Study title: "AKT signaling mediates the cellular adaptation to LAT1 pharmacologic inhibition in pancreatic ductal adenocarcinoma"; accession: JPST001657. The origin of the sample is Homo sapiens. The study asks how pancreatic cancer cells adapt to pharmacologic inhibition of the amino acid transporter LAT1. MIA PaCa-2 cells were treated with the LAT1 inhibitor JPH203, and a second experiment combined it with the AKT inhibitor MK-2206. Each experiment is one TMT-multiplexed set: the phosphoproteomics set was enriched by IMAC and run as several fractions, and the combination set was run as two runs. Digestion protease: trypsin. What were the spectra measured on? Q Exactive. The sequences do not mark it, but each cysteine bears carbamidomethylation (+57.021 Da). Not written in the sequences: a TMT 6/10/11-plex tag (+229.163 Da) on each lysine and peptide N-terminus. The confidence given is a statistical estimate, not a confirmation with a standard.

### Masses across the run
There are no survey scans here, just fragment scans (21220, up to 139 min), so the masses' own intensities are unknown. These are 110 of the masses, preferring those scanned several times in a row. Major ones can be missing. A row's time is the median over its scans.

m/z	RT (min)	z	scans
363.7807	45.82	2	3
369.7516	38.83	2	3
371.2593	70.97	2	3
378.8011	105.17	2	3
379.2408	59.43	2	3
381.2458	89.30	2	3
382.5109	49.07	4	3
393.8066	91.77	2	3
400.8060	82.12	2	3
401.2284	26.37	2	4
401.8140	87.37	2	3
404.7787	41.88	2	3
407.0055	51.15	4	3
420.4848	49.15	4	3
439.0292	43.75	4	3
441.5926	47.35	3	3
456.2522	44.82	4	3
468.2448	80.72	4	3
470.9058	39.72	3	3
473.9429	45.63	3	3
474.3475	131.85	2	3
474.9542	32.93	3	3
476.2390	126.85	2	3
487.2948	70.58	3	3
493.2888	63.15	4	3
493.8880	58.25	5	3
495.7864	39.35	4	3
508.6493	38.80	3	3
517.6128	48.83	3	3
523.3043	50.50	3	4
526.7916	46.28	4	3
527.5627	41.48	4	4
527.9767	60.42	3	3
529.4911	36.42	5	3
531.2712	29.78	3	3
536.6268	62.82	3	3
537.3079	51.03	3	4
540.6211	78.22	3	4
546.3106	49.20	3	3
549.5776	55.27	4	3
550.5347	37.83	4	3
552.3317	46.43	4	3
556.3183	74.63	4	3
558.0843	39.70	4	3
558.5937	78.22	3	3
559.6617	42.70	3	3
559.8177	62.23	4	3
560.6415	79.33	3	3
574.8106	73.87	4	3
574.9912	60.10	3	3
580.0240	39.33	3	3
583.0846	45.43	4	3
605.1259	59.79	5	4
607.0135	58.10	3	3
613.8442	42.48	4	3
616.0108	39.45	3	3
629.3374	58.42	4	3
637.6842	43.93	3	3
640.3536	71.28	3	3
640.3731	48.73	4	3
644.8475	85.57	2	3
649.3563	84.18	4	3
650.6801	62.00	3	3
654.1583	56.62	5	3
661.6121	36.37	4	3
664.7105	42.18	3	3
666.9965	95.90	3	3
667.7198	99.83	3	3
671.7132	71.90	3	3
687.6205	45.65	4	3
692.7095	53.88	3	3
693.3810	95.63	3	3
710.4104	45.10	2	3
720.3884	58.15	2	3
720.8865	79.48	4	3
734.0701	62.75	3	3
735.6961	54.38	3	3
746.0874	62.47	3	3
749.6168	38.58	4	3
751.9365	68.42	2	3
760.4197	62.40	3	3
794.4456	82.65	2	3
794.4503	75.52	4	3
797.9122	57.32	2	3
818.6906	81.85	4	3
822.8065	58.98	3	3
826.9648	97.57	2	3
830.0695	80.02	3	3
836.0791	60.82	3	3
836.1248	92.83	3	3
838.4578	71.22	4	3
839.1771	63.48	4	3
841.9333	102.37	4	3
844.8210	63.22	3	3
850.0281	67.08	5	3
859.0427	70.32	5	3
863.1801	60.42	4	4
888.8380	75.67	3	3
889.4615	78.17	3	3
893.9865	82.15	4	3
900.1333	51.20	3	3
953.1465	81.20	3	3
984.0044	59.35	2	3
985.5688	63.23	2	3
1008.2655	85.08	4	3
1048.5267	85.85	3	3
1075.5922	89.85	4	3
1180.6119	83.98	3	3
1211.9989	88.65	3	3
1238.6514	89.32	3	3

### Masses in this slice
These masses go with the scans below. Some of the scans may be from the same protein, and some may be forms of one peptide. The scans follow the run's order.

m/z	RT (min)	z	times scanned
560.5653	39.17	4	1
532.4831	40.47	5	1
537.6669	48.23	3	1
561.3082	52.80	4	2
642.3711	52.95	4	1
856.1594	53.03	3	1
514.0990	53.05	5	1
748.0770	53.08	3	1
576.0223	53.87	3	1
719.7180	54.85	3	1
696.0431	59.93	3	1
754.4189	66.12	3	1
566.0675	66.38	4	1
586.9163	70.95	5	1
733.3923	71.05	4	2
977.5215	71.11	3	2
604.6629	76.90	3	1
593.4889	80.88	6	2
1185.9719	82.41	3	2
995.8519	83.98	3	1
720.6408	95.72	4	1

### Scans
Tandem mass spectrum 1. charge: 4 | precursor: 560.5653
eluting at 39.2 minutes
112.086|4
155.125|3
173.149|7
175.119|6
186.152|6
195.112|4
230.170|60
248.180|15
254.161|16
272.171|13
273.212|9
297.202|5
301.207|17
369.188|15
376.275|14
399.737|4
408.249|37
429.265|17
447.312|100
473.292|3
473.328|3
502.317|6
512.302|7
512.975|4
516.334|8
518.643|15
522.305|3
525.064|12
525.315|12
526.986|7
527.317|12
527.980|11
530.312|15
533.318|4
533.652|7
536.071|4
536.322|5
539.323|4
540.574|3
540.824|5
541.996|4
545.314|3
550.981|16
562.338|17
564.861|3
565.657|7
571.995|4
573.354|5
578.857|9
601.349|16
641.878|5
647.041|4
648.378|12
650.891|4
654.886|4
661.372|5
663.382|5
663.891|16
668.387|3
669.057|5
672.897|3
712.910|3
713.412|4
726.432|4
Possible peptides:
- AQTAPTKTS[Phospho]PRN[Deamidated]AK [moderate]
From: E3 ubiquitin-protein ligase TRIP12 (TRIP12, Q14669), if the peptide is right
What each peak is: 112.086 imm R-NH3, 230.170 intact tag, 254.161 int(PR), 273.212 a1, 301.207 b1, 369.188 int(PRN[Deamidated]), 376.275 y1, 399.737 y5-NH3 2+, 408.249 y5 2+, 429.265 b2, 447.312 y2, 502.317 a3, 512.302 b3-H2O, 530.312 b3, 536.071 p-H3PO4 4+, 536.322 p-H3PO4 4+ iso1, 545.314 y3-NH3, 562.338 y3, 573.354 a4, 578.857 b7 2+, 601.349 b4, 663.891 b9-H3PO4 2+

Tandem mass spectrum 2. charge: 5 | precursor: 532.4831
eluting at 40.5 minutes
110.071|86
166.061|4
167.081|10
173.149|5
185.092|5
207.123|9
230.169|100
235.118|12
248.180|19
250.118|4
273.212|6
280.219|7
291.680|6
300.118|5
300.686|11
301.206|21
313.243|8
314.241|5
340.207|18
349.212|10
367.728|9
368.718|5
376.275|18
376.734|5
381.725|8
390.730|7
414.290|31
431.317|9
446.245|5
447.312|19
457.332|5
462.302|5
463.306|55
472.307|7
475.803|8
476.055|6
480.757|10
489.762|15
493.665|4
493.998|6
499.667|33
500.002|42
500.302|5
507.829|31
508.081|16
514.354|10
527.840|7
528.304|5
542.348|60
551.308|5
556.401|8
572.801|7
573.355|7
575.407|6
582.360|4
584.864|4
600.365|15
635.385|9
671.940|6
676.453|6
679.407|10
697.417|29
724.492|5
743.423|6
Possible peptides:
- ALQHT[Phospho]ESPSETNKPHSK [low]
- ALQHTES[Phospho]PSETNKPHSK [low]
From: E3 ubiquitin-protein ligase TRIP12 (TRIP12, Q14669)
What each peak is, assuming the first: 110.071 imm H, 167.081 int(SP-H2O), 185.092 int(SP), 207.123 int(PH-CO), 230.169 intact tag, 235.118 int(PH), 273.212 a1, 291.680 y3-H2O 2+, 300.686 y3 2+, 301.206 b1, 340.207 b4 2+, 349.212 y4 2+, 376.275 y1, 381.725 b5-H3PO4 2+, 414.290 b2, 446.245 b6-H3PO4 2+, 463.306 y2, 472.307 int(NK), 489.762 b7-H3PO4 2+, 514.354 a3, 527.840 y5 2+, 528.304 y10 3+, 542.348 b3, 573.355 int(TNK), 582.360 y3-H2O, 584.864 y6 2+, 600.365 y3, 635.385 y7 2+, 679.407 b4, 697.417 y4, 743.423 y9 2+

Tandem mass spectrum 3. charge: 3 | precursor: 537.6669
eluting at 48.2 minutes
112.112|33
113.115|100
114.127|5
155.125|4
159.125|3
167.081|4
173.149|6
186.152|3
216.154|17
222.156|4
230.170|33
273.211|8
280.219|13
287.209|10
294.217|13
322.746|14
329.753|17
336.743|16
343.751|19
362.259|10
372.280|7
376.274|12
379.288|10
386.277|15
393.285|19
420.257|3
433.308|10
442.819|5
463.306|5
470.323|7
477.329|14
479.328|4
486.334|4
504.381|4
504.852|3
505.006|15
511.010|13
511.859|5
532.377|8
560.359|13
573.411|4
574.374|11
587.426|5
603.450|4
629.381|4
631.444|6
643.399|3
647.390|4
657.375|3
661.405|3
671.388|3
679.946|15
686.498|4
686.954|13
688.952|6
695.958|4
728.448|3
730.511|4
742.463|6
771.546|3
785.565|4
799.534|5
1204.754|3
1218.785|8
Possible peptides:
- VKVVS[Phospho]SPK [high]
From: Zinc finger CCCH domain-containing protein 11A (ZC3H11A, O75152) (or a close relative)
What each peak is: 230.170 intact tag, 343.751 b2 2+, 376.274 y1, 393.285 b3 2+, 442.819 b4 2+, 477.329 b5-H3PO4 2+, 505.006 p-H3PO4 3+, 560.359 y3, 629.381 y4-H3PO4, 686.498 b2, 728.448 y5-H3PO4, 785.565 b3

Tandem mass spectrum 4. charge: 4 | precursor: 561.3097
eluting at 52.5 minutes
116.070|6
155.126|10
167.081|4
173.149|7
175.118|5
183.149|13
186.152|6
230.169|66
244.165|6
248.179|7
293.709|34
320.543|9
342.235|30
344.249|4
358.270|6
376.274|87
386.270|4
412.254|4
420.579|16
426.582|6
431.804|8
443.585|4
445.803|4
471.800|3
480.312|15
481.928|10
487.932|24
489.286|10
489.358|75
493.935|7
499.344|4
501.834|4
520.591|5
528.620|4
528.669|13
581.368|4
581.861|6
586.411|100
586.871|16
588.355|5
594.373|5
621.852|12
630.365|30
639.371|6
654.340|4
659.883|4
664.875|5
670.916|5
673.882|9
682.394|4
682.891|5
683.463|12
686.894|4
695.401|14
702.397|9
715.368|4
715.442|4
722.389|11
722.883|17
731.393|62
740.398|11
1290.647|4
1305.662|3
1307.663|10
Possible peptides:
- RKFS[Phospho]AGGDSDPPLK [moderate]
- RKFSAGGDS[Phospho]DPPLK [very low]
From: Zinc finger CCCH domain-containing protein 11A (ZC3H11A, O75152)
What each peak is, assuming the first: 230.169 intact tag, 293.709 y3 2+, 342.235 y4 2+, 376.274 y1, 386.270 b1, 445.803 b3 2+, 480.312 b4-H3PO4 2+, 489.358 y2, 520.591 b10 3+, 586.411 y3, 630.365 b8-H3PO4 2+, 673.882 b9-H3PO4 2+, 683.463 y4, 731.393 b10-H3PO4 2+

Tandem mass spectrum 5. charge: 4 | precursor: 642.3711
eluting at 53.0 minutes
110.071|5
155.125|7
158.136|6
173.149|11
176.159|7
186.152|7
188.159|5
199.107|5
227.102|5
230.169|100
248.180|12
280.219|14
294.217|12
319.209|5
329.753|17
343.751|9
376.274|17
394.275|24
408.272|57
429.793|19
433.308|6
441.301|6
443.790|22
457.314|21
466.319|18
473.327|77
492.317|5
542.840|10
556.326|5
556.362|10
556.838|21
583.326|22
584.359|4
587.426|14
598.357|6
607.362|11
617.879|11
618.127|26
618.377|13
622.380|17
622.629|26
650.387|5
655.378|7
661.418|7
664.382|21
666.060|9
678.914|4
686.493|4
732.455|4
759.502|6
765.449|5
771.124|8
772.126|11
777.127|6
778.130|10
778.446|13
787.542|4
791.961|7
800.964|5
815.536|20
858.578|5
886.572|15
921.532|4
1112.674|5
Possible peptides:
- KVEAPETNIDKT[Phospho]PK [very high]
From: Zinc finger CCCH domain-containing protein 11A (ZC3H11A, O75152)
What each peak is: 199.107 int(PE-CO), 227.102 int(PE), 230.169 intact tag, 294.217 b1 2+, 343.751 b2 2+, 376.274 y1, 408.272 b3 2+, 443.790 b4 2+, 457.314 y4-H3PO4 2+, 473.327 y2, 492.317 b5 2+, 556.362 y3-H3PO4, 556.838 b6 2+, 587.426 b1, 598.357 b7-H2O 2+, 607.362 b7 2+, 617.879 p-H3PO4 4+, 618.127 p-H3PO4 4+ iso1, 618.377 p-H3PO4 4+ iso2, 655.378 b8-H2O 2+, 664.382 b8 2+, 678.914 y8-H3PO4 2+, 686.493 b2, 787.542 a3, 791.961 y10-H3PO4 2+, 815.536 b3, 858.578 a4, 886.572 b4, 1112.674 b6

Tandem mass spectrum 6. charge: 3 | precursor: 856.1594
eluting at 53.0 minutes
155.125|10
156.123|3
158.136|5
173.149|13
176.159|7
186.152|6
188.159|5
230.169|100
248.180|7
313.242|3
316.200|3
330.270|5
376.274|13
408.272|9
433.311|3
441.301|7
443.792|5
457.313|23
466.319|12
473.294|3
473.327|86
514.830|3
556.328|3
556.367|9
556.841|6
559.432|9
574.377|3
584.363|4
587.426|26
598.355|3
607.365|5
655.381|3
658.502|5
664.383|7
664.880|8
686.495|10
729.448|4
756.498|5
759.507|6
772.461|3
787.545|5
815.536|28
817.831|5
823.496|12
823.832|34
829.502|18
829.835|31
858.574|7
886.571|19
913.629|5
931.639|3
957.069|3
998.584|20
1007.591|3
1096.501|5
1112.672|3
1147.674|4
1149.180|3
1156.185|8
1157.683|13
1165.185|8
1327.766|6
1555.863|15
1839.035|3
Same neutral mass as scan 5, in a different charge state and at about the same time. Shared peaks include that scan's b4, b4 2+, b6, b6 2+, b7 2+, b8 2+, y1 and y2.
Possible peptides:
- KVEAPETNIDKT[Phospho]PK [very high]
From: Zinc finger CCCH domain-containing protein 11A (ZC3H11A, O75152)
What each peak is: 230.169 intact tag, 376.274 y1, 408.272 b3 2+, 443.792 b4 2+, 457.313 y4-H3PO4 2+, 473.294 int(DK), 473.327 y2, 514.830 y5-H3PO4 2+, 556.367 y3-H3PO4, 556.841 b6 2+, 559.432 a1, 587.426 b1, 598.355 b7-H2O 2+, 607.365 b7 2+, 655.381 b8-H2O 2+, 658.502 a2, 664.383 b8 2+, 664.880 b8 2+ iso1, 686.495 b2, 787.545 a3, 815.536 b3, 823.496 p-H3PO4 3+, 823.832 p-H3PO4 3+ iso1, 858.574 a4, 886.571 b4, 913.629 y4-H3PO4, 957.069 b11 2+, 998.584 b12-H3PO4 2+, 1112.672 b6, 1327.766 b8, 1555.863 b10

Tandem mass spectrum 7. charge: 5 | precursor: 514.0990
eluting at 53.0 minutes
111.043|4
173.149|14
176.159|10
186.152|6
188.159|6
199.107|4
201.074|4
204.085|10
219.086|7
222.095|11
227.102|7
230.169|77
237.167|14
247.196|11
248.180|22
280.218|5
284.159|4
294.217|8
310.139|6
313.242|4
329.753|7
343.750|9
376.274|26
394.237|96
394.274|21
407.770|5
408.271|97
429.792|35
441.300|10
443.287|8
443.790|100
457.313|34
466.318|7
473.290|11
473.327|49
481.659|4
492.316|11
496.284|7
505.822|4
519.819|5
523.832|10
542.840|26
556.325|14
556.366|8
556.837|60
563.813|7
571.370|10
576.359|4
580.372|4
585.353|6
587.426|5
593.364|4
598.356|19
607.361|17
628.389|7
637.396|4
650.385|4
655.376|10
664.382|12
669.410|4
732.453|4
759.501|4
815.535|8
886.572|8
The same neutral mass as scan 6, in a different charge state and at about the same time. Shared peaks include that scan's b3 2+, b4, b4 2+, b6 2+, b7 2+, b8 2+, y1 and y2.
Possible peptides:
- KVEAPETNIDKT[Phospho]PK [high]
From: Zinc finger CCCH domain-containing protein 11A (ZC3H11A, O75152)
What each peak is: 199.107 int(PE-CO), 227.102 int(PE), 230.169 intact tag, 237.167 y2 2+, 294.217 b1 2+, 343.750 b2 2+, 376.274 y1, 408.271 b3 2+, 443.790 b4 2+, 457.313 y4-H3PO4 2+, 473.290 int(DK), 473.327 y2, 492.316 b5 2+, 556.366 y3-H3PO4, 556.837 b6 2+, 563.813 y5 2+, 571.370 y6-H3PO4 2+, 587.426 b1, 598.356 b7-H2O 2+, 607.361 b7 2+, 628.389 y7-H3PO4 2+, 655.376 b8-H2O 2+, 664.382 b8 2+, 815.535 b3, 886.572 b4

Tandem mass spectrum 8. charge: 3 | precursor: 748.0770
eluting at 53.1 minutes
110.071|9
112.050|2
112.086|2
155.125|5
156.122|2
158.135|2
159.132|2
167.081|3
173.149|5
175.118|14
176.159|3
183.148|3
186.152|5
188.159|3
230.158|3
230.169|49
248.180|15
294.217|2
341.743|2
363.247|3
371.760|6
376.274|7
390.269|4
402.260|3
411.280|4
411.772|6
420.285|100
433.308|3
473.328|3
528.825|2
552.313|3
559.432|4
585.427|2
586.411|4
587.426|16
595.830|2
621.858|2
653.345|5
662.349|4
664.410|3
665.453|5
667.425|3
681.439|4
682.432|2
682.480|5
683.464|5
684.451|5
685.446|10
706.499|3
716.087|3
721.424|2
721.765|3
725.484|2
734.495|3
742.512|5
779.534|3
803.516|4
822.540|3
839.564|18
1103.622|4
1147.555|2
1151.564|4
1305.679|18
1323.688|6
Possible peptides:
- KFS[Phospho]AGGDSDPPLKR [very high]
From: Zinc finger CCCH domain-containing protein 11A (ZC3H11A, O75152)
What each peak is: 112.086 imm R-NH3, 175.118 y1, 230.169 intact tag, 294.217 b1 2+, 363.247 y4-NH3 2+, 371.760 y4 2+, 402.260 b3-H3PO4 2+, 411.772 y5-NH3 2+, 420.285 y5 2+, 552.313 b7-H3PO4 2+, 559.432 a1, 587.426 b1, 595.830 b8-H3PO4 2+, 653.345 b9-H3PO4 2+, 665.453 int(PPLK), 706.499 a2, 725.484 y4-NH3, 734.495 b2, 742.512 y4, 803.516 b3-H3PO4, 822.540 y5-NH3, 839.564 y5, 1103.622 b7-H3PO4, 1305.679 b9-H3PO4

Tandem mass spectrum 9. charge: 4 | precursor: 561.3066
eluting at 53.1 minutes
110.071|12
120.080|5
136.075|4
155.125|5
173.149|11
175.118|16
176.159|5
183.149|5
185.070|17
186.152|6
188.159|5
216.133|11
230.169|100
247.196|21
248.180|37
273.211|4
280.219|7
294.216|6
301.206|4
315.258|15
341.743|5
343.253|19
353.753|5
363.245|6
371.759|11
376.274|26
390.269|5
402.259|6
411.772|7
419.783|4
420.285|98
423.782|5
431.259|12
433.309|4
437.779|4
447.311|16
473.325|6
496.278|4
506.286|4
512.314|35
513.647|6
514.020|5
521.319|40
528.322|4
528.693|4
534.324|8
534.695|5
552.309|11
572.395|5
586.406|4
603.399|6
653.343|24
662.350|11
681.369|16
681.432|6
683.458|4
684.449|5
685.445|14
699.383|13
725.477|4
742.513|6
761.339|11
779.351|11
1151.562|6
Same neutral mass as scan 8, at another charge and at about the same time. Recurring here: that scan's b1 2+, y1, y4, y4 2+ and y5 2+.
Possible peptides:
- KFS[Phospho]AGGDSDPPLKR [high]
From: Zinc finger CCCH domain-containing protein 11A (ZC3H11A, O75152)
What each peak is: 120.080 imm F, 175.118 y1, 230.169 intact tag, 294.216 b1 2+, 363.245 y4-NH3 2+, 371.759 y4 2+, 402.259 b3-H3PO4 2+, 411.772 y5-NH3 2+, 420.285 y5 2+, 437.779 b4-H3PO4 2+, 512.314 y7-H2O 2+, 521.319 y7 2+, 552.309 b7-H3PO4 2+, 653.343 b9-H3PO4 2+, 725.477 y4-NH3, 742.513 y4

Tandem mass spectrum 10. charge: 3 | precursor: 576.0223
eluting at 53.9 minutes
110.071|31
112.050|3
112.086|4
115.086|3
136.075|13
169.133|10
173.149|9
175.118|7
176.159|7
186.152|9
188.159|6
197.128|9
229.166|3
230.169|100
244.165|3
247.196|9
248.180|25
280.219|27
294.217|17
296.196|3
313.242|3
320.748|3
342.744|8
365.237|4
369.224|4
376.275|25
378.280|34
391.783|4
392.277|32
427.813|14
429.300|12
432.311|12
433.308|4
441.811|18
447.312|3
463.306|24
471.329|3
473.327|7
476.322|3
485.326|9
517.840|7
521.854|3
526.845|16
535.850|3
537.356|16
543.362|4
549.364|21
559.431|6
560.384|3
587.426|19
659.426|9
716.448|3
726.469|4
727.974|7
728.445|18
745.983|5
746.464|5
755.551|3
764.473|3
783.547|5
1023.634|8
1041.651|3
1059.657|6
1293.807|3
Possible peptides:
- KPVVST[Phospho]ISK [high]
- KPVVS[Phospho]TISK [very low]
From: Cystine/glutamate transporter (SLC7A11, Q9UPY5)
What each peak is, assuming the first: 230.169 intact tag, 294.217 b1 2+, 296.196 int(PVV), 342.744 b2 2+, 376.275 y1, 392.277 b3 2+, 441.811 b4 2+, 463.306 y2, 476.322 b5-H2O 2+, 485.326 b5 2+, 526.845 b6-H3PO4 2+, 543.362 p-H3PO4 3+, 559.431 a1, 587.426 b1, 659.426 y4-H3PO4, 746.464 y5-H3PO4, 755.551 a3, 783.547 b3, 1041.651 y8-H3PO4

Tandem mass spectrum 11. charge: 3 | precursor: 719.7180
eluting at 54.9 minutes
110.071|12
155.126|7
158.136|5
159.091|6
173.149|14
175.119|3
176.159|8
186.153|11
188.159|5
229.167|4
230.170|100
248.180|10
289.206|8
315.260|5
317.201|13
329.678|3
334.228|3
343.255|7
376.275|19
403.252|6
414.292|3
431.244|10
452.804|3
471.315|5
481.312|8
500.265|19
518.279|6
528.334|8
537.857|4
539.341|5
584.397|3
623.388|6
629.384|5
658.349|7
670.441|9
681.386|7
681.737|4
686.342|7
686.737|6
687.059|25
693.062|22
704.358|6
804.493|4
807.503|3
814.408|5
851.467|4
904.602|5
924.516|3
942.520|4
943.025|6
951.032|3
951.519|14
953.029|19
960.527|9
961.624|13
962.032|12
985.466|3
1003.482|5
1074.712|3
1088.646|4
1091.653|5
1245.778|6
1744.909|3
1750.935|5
Possible peptides:
- SNS[Phospho]WQGNLGGNKK [very high]
From: Disintegrin and metalloproteinase domain-containing protein 22 (ADAM22, Q9P0K1)
What each peak is: 159.091 imm W, 230.170 intact tag, 289.206 a1, 317.201 b1, 376.275 y1, 403.252 a2, 431.244 b2, 452.804 y4 2+, 481.312 y5 2+, 500.265 b3-H3PO4, 537.857 y6 2+, 623.388 y8 2+, 686.342 b4-H3PO4, 687.059 p-H3PO4 3+, 814.408 b5-H3PO4, 904.602 y4, 961.624 y5, 985.466 b7-H3PO4, 1074.712 y6, 1245.778 y8

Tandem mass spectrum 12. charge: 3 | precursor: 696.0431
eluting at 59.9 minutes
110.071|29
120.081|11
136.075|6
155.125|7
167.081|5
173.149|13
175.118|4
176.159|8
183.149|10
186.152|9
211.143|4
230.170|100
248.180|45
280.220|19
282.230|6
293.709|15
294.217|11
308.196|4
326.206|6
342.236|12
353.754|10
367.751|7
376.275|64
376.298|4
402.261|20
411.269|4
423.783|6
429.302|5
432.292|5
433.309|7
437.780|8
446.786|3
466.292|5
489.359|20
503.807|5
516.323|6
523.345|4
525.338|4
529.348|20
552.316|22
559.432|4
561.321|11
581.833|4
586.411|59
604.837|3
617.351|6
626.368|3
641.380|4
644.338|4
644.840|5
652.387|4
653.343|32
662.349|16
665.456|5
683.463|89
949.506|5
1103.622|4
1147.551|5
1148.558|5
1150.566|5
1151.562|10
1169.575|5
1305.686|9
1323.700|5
Against scan 9, the neutral mass is about 156.09 Da lighter. Shared peaks include scan 9's b1 2+. Shifted by that mass, divided by the ion's charge: that scan's y4 to 586.411 (y3 here), y4 2+ to 293.709 (y3 2+ here), y5 2+ to 342.236 (y4 2+ here).
Possible peptides:
- KFS[Phospho]AGGDSDPPLK [high]
- KFSAGGDS[Phospho]DPPLK [very low]
From: Zinc finger CCCH domain-containing protein 11A (ZC3H11A, O75152)
What each peak is, assuming the first: 120.081 imm F, 183.149 int(PL-CO), 211.143 int(PL), 230.170 intact tag, 293.709 y3 2+, 294.217 b1 2+, 308.196 int(PPL), 342.236 y4 2+, 367.751 b2 2+, 376.275 y1, 402.261 b3-H3PO4 2+, 437.780 b4-H3PO4 2+, 466.292 b5-H3PO4 2+, 489.359 y2, 552.316 b7-H3PO4 2+, 559.432 a1, 586.411 y3, 653.343 b9-H3PO4 2+, 665.456 y4-H2O, 683.463 y4, 1103.622 b7-H3PO4, 1305.686 b9-H3PO4

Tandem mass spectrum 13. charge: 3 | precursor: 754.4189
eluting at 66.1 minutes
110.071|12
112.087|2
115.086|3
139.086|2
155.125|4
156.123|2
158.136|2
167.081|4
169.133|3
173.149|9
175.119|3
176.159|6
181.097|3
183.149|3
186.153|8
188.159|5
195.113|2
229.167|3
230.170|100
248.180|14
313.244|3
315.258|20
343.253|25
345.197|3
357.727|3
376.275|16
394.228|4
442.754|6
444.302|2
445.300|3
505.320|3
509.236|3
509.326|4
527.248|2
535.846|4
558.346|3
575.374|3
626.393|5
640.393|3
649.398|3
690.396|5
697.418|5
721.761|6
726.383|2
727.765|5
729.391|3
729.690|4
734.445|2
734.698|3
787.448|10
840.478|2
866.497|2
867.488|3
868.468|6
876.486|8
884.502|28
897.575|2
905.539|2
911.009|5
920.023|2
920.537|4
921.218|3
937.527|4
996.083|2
Possible peptides:
- LPS[Phospho]LGNKEPPGQEK [very high]
From: Cystine/glutamate transporter (SLC7A11, Q9UPY5)
What each peak is: 230.170 intact tag, 315.258 a1, 343.253 b1, 376.275 y1, 394.228 y5 2+, 442.754 y6 2+, 505.320 y2, 509.236 int(PPGQE), 509.326 b3-H3PO4, 640.393 b8-H3PO4 2+, 690.396 y4, 721.761 p-H3PO4 3+, 729.391 b9-NH3 2+, 787.448 y5, 866.497 y6-H2O, 884.502 y6, 911.009 y13-H3PO4 2+

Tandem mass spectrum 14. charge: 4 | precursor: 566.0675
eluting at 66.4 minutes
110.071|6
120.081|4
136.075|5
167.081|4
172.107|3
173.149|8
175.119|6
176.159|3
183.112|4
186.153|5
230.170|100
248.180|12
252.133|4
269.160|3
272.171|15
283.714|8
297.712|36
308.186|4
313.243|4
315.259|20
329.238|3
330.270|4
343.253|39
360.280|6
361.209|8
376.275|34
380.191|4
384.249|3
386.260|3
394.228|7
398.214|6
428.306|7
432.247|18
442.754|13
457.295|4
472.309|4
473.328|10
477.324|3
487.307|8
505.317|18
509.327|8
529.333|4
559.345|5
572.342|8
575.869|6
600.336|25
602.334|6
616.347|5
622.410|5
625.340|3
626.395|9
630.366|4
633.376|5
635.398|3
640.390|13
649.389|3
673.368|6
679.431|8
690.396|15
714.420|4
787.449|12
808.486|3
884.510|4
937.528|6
Same neutral mass as scan 13, at another charge and at about the same time. The peaks in common include that scan's b1, y1, y2, y4, y5, y5 2+ and y6 2+.
Possible peptides:
- LPS[Phospho]LGNKEPPGQEK [very high]
From: Cystine/glutamate transporter (SLC7A11, Q9UPY5)
What each peak is: 230.170 intact tag, 252.133 int(PPG), 308.186 y3-H2O 2+, 315.259 a1, 343.253 b1, 376.275 y1, 380.191 int(PPGQ), 394.228 y5 2+, 442.754 y6 2+, 487.307 y2-H2O, 505.317 y2, 509.327 b3-H3PO4, 575.869 b7-H3PO4 2+, 616.347 y3-NH3, 622.410 b4-H3PO4, 633.376 y3, 640.390 b8-H3PO4 2+, 673.368 y4-NH3, 679.431 b5-H3PO4, 690.396 y4, 787.449 y5

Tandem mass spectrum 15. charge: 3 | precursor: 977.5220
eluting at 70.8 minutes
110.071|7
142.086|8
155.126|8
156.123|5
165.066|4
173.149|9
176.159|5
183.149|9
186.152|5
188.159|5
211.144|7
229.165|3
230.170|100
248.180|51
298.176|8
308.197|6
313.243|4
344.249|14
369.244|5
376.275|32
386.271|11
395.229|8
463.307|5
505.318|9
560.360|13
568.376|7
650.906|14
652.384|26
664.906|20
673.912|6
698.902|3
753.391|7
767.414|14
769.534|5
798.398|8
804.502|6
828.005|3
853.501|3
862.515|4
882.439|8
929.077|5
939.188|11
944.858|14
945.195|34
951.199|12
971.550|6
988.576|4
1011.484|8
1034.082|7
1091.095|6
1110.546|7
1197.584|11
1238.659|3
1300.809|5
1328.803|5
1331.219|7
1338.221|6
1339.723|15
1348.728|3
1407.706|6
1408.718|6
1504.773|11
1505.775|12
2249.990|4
Possible peptides:
- RLS[Phospho]SASTGKPPLSVEDDFEK [low]
- RLSS[Phospho]ASTGKPPLSVEDDFEK [very low]
- RLSSAS[Phospho]TGKPPLSVEDDFEK [very low]
- RLSSAST[Phospho]GKPPLSVEDDFEK [very low]
From: Zinc finger CCCH domain-containing protein 11A (ZC3H11A, O75152) (or a close relative)
What each peak is, assuming the first: 230.170 intact tag, 298.176 int(PLS), 308.197 int(PPL), 376.275 y1, 386.271 b1, 395.229 int(PPLS), 505.318 y2, 568.376 b3-H3PO4, 652.384 y3, 664.906 b9-H3PO4 2+, 753.391 b4, 767.414 y4, 882.439 y5, 944.858 p-H3PO4 3+, 945.195 p-H3PO4 3+ iso1, 971.550 b8-H3PO4, 1011.484 y6, 1091.095 b17-H3PO4 2+, 1110.546 y7, 1197.584 y8, 1328.803 b9-H3PO4, 1504.773 y11, 1505.775 y11 iso1

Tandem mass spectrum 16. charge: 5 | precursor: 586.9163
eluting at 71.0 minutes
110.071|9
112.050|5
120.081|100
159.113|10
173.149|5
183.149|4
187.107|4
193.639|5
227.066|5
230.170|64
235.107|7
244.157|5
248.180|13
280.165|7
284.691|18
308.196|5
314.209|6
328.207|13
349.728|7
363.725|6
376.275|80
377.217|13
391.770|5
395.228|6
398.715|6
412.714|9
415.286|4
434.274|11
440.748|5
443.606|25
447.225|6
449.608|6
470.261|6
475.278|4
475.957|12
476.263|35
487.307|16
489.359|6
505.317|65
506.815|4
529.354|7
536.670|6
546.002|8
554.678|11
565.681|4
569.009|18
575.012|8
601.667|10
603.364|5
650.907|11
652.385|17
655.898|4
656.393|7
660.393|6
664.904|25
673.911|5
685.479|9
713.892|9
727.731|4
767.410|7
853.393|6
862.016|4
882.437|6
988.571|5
Possible peptides:
- RLS[Phospho]SASTGKPPLSVEDDFEK [high]
- RLSS[Phospho]ASTGKPPLSVEDDFEK [very low]
From: Zinc finger CCCH domain-containing protein 11A (ZC3H11A, O75152) (or a close relative)
What each peak is, assuming the first: 120.081 imm F, 159.113 int(SV-CO), 187.107 int(SV), 193.639 b1 2+, 230.170 intact tag, 244.157 y2-H2O 2+, 284.691 b3-H3PO4 2+, 308.196 int(PPL), 328.207 b4-H3PO4 2+, 363.725 b5-H3PO4 2+, 376.275 y1, 395.228 int(PPLS), 412.714 b5 2+, 415.286 int(GK), 447.225 b6-H2O 2+, 476.263 b9 3+, 487.307 y2-H2O, 505.317 y2, 603.364 int(STGK), 652.385 y3, 664.904 b9-H3PO4 2+, 713.892 b9 2+, 767.410 y4, 862.016 b13-H3PO4 2+, 882.437 y5

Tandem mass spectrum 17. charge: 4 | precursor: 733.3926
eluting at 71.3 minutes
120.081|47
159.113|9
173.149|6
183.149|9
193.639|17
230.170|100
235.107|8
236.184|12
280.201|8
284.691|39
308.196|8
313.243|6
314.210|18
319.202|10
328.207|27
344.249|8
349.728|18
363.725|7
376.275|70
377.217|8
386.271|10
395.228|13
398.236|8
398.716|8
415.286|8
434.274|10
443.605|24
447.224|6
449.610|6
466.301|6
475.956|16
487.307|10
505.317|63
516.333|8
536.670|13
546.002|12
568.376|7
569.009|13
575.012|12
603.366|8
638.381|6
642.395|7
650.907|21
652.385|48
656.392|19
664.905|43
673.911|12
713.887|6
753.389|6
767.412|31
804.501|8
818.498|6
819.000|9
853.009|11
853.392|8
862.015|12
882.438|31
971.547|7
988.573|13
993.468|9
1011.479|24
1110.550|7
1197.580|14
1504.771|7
The same neutral mass as scan 16, at another charge and at about the same time. Shared peaks include that scan's b1 2+, b9 2+, y1, y2, y3, y4 and y5.
Possible peptides:
- RLS[Phospho]SASTGKPPLSVEDDFEK [high]
From: Zinc finger CCCH domain-containing protein 11A (ZC3H11A, O75152) (or a close relative)
What each peak is: 120.081 imm F, 193.639 b1 2+, 230.170 intact tag, 284.691 b3-H3PO4 2+, 308.196 int(PPL), 328.207 b4-H3PO4 2+, 363.725 b5-H3PO4 2+, 376.275 y1, 386.271 b1, 395.228 int(PPLS), 415.286 int(GK), 447.224 b6-H2O 2+, 487.307 y2-H2O, 505.317 y2, 516.333 int(TGK), 568.376 b3-H3PO4, 603.366 int(STGK), 652.385 y3, 664.905 b9-H3PO4 2+, 713.887 b9 2+, 753.389 b4, 767.412 y4, 818.498 b12-H3PO4 2+, 819.000 b12-H3PO4 2+ iso1, 862.015 b13-H3PO4 2+, 882.438 y5, 971.547 b8-H3PO4, 993.468 y6-H2O, 1011.479 y6, 1110.550 y7, 1197.580 y8, 1504.771 y11

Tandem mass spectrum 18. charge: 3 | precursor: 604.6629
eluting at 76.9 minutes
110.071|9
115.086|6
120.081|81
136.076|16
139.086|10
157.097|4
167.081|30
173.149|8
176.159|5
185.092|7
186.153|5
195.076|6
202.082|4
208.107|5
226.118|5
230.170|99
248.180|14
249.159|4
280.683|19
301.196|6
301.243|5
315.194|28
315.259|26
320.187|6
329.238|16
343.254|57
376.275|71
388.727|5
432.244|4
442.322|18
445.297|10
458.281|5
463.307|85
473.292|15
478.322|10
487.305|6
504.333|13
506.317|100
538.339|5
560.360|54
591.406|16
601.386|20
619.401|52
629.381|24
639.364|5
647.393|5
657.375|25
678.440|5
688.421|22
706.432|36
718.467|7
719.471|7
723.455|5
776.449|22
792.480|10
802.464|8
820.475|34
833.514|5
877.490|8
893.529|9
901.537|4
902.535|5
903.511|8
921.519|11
Possible peptides: not identified

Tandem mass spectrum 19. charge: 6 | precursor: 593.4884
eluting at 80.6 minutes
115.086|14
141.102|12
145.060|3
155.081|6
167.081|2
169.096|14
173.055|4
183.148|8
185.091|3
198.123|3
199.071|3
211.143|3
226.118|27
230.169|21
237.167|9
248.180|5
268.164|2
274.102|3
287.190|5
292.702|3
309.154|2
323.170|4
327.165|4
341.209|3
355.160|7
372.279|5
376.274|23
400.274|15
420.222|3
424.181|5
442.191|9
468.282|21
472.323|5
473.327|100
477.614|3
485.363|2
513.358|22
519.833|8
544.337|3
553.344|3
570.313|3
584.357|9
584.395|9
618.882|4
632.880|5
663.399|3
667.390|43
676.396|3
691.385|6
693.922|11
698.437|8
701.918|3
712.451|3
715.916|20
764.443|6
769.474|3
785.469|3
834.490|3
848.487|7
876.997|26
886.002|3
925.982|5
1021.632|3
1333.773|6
Possible peptides:
- GLLAQGLRPES[Phospho]PPPAGPLLN[Deamidated]GAPAGESPQPK [moderate]
- GLLAQGLRPES[Phospho]PPPAGPLLNGAPAGESPQPK at M+1 [very low]
From: Protein Niban 2 (NIBAN2, Q96TA1)
What each peak is, assuming the first: 141.102 int(PA-CO), 145.060 int(N[Deamidated]G-CO), 155.081 int(GP), 167.081 int(SP-H2O), 169.096 int(PA), 173.055 int(N[Deamidated]G), 183.148 int(PL-CO), 185.091 int(SP), 198.123 int(PQ-CO), 211.143 int(PL), 226.118 int(PQ), 230.169 intact tag, 237.167 y2 2+, 268.164 int(GPL), 274.102 int(GES), 287.190 b1, 323.170 int(PQP), 341.209 y4-NH3 2+, 355.160 int(PAGE), 372.279 a2, 376.274 y1, 400.274 b2, 420.222 int(PPPAG), 442.191 int(ESPQ), 473.327 y2, 485.363 a3, 513.358 b3, 519.833 b8 2+, 570.313 y9 2+, 584.357 y3-NH3, 584.395 b4, 632.880 b10 2+, 667.390 b11-H3PO4 2+, 698.437 y4, 712.451 b5, 715.916 b12-H3PO4 2+, 764.443 b13-H3PO4 2+, 769.474 b6, 785.469 y5, 848.487 b15-H3PO4 2+, 876.997 b16-H3PO4 2+, 925.982 b16 2+, 1021.632 b8-NH3, 1333.773 b11-H3PO4

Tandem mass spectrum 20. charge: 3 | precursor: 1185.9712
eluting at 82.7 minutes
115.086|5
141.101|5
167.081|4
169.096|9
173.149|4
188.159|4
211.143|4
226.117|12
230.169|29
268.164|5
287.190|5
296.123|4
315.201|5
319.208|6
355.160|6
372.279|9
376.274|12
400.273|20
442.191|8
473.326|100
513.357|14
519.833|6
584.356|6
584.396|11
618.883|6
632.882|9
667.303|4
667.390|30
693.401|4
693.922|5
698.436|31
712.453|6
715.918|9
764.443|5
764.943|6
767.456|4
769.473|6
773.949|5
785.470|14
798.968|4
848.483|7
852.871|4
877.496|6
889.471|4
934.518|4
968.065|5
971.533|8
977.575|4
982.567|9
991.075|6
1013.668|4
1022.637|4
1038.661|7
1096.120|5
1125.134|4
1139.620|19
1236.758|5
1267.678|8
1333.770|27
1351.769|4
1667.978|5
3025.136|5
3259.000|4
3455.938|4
Possible peptides:
- GLLAQGLRPES[Phospho]PPPAGPLLNGAPAGESPQPK at M+1 [very high]
From: Protein Niban 2 (NIBAN2, Q96TA1)
What each peak is: 141.101 int(PA-CO), 169.096 int(PA), 211.143 int(PL), 226.117 int(PQ), 230.169 intact tag, 268.164 int(GPL), 287.190 b1, 355.160 int(PAGE), 372.279 a2, 376.274 y1, 400.273 b2, 442.191 int(ESPQ), 473.326 y2, 513.357 b3, 519.833 b8 2+, 584.356 y3-NH3, 584.396 b4, 632.882 b10 2+, 667.390 b11-H3PO4 2+, 698.436 y4, 712.453 b5, 715.918 b12-H3PO4 2+, 764.443 b13-H3PO4 2+, 764.943 b13-H3PO4 2+ iso1, 767.456 y5-H2O, 769.473 b6, 785.470 y5, 848.483 b15-H3PO4 2+, 971.533 y7, 1038.661 b8, 1139.620 y9, 1267.678 y11, 1333.770 b11-H3PO4

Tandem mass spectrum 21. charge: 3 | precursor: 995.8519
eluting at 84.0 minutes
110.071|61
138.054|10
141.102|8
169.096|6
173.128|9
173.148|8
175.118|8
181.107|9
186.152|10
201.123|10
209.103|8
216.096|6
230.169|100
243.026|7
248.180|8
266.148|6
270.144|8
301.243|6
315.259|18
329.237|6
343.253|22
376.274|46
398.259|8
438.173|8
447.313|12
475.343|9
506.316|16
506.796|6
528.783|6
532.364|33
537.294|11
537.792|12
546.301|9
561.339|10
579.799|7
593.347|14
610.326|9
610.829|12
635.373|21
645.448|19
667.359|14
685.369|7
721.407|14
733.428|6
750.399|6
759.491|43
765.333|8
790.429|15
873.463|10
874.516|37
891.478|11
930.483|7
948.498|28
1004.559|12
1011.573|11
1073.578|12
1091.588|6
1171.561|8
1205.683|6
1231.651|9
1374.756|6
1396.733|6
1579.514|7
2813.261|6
Possible peptides:
- IYSQS[Phospho]TLSLSTVANEAHN[Deamidated]NLGVK [high]
From: Calmodulin-regulated spectrin-associated protein 3 (CAMSAP3, Q9P1Y5)
What each peak is: 110.071 imm H, 173.128 int(LS-CO), 181.107 int(AH-CO), 201.123 int(LS), 209.103 int(AH), 216.096 int(SQ), 230.169 intact tag, 315.259 a1, 343.253 b1, 376.274 y1, 438.173 int(AHN[Deamidated]N), 475.343 y2, 506.316 b2, 532.364 y3, 593.347 b3, 645.448 y4, 721.407 b4, 759.491 y5, 790.429 b5-H3PO4, 874.516 y6, 891.478 b6-H3PO4, 1004.559 b7-H3PO4, 1011.573 y7, 1091.588 b8-H3PO4, 1171.561 b8-H2O, 1396.733 y11

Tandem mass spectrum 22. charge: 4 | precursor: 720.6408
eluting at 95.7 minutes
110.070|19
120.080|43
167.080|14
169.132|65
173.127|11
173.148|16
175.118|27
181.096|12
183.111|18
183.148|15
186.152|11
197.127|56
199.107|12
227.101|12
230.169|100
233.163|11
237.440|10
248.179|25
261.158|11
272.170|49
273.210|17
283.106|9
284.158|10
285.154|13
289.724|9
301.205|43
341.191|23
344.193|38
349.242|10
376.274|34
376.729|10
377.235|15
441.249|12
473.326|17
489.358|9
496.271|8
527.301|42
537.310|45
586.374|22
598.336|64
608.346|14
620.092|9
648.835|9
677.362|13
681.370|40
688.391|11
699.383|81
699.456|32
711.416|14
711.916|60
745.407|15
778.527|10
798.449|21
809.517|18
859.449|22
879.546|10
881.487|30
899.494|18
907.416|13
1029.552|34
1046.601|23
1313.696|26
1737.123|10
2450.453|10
Possible peptides: no confident match

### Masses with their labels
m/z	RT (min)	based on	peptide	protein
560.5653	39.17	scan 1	AQTAPTKTS[Phospho]PRN[Deamidated]AK (uncertain)	TRIP12, if the peptide is right
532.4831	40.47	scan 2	ALQHT[Phospho]ESPSETNKPHSK (site uncertain)	TRIP12
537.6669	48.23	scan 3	VKVVS[Phospho]SPK	ZC3H11A (or a close relative)
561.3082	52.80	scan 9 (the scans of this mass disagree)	KFS[Phospho]AGGDSDPPLKR	ZC3H11A
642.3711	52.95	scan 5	KVEAPETNIDKT[Phospho]PK	ZC3H11A
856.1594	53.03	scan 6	KVEAPETNIDKT[Phospho]PK	ZC3H11A
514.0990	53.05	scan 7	KVEAPETNIDKT[Phospho]PK	ZC3H11A
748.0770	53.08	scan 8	KFS[Phospho]AGGDSDPPLKR	ZC3H11A
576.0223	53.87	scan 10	KPVVST[Phospho]ISK (site uncertain)	SLC7A11
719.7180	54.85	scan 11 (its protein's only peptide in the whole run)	SNS[Phospho]WQGNLGGNKK	ADAM22 (rests on one peptide)
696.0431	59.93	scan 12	KFS[Phospho]AGGDSDPPLK (site uncertain)	ZC3H11A
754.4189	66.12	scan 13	LPS[Phospho]LGNKEPPGQEK	SLC7A11
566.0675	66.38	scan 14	LPS[Phospho]LGNKEPPGQEK	SLC7A11
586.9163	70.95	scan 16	RLS[Phospho]SASTGKPPLSVEDDFEK (site uncertain)	ZC3H11A (or a close relative)
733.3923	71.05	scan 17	RLS[Phospho]SASTGKPPLSVEDDFEK	ZC3H11A (or a close relative)
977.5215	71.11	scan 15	RLS[Phospho]SASTGKPPLSVEDDFEK (site uncertain)	ZC3H11A (or a close relative)
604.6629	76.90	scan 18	unknown	-
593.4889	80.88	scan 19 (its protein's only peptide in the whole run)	GLLAQGLRPES[Phospho]PPPAGPLLN[Deamidated]GAPAGESPQPK (uncertain)	NIBAN2 (rests on one peptide)
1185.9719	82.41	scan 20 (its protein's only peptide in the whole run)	GLLAQGLRPES[Phospho]PPPAGPLLNGAPAGESPQPK at M+1	NIBAN2 (rests on one peptide)
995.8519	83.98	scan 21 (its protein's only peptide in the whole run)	IYSQS[Phospho]TLSLSTVANEAHN[Deamidated]NLGVK	CAMSAP3 (rests on one peptide)
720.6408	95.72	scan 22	unknown	-

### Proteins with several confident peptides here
- Scans 3, 4, 5, 6, 7, 8, 9, 12, 15, 16 and 17: 6 peptides of Zinc finger CCCH domain-containing protein 11A (ZC3H11A, O75152). These scans cover residues 287-301, 310-323, 658-665 and 756-775 of its 810 residues. 2 of the peptides could also come from a close relative.
- Scans 10, 13 and 14: 2 peptides of Cystine/glutamate transporter (SLC7A11, Q9UPY5). These scans cover residues 4-12 and 24-37 of its 501 residues.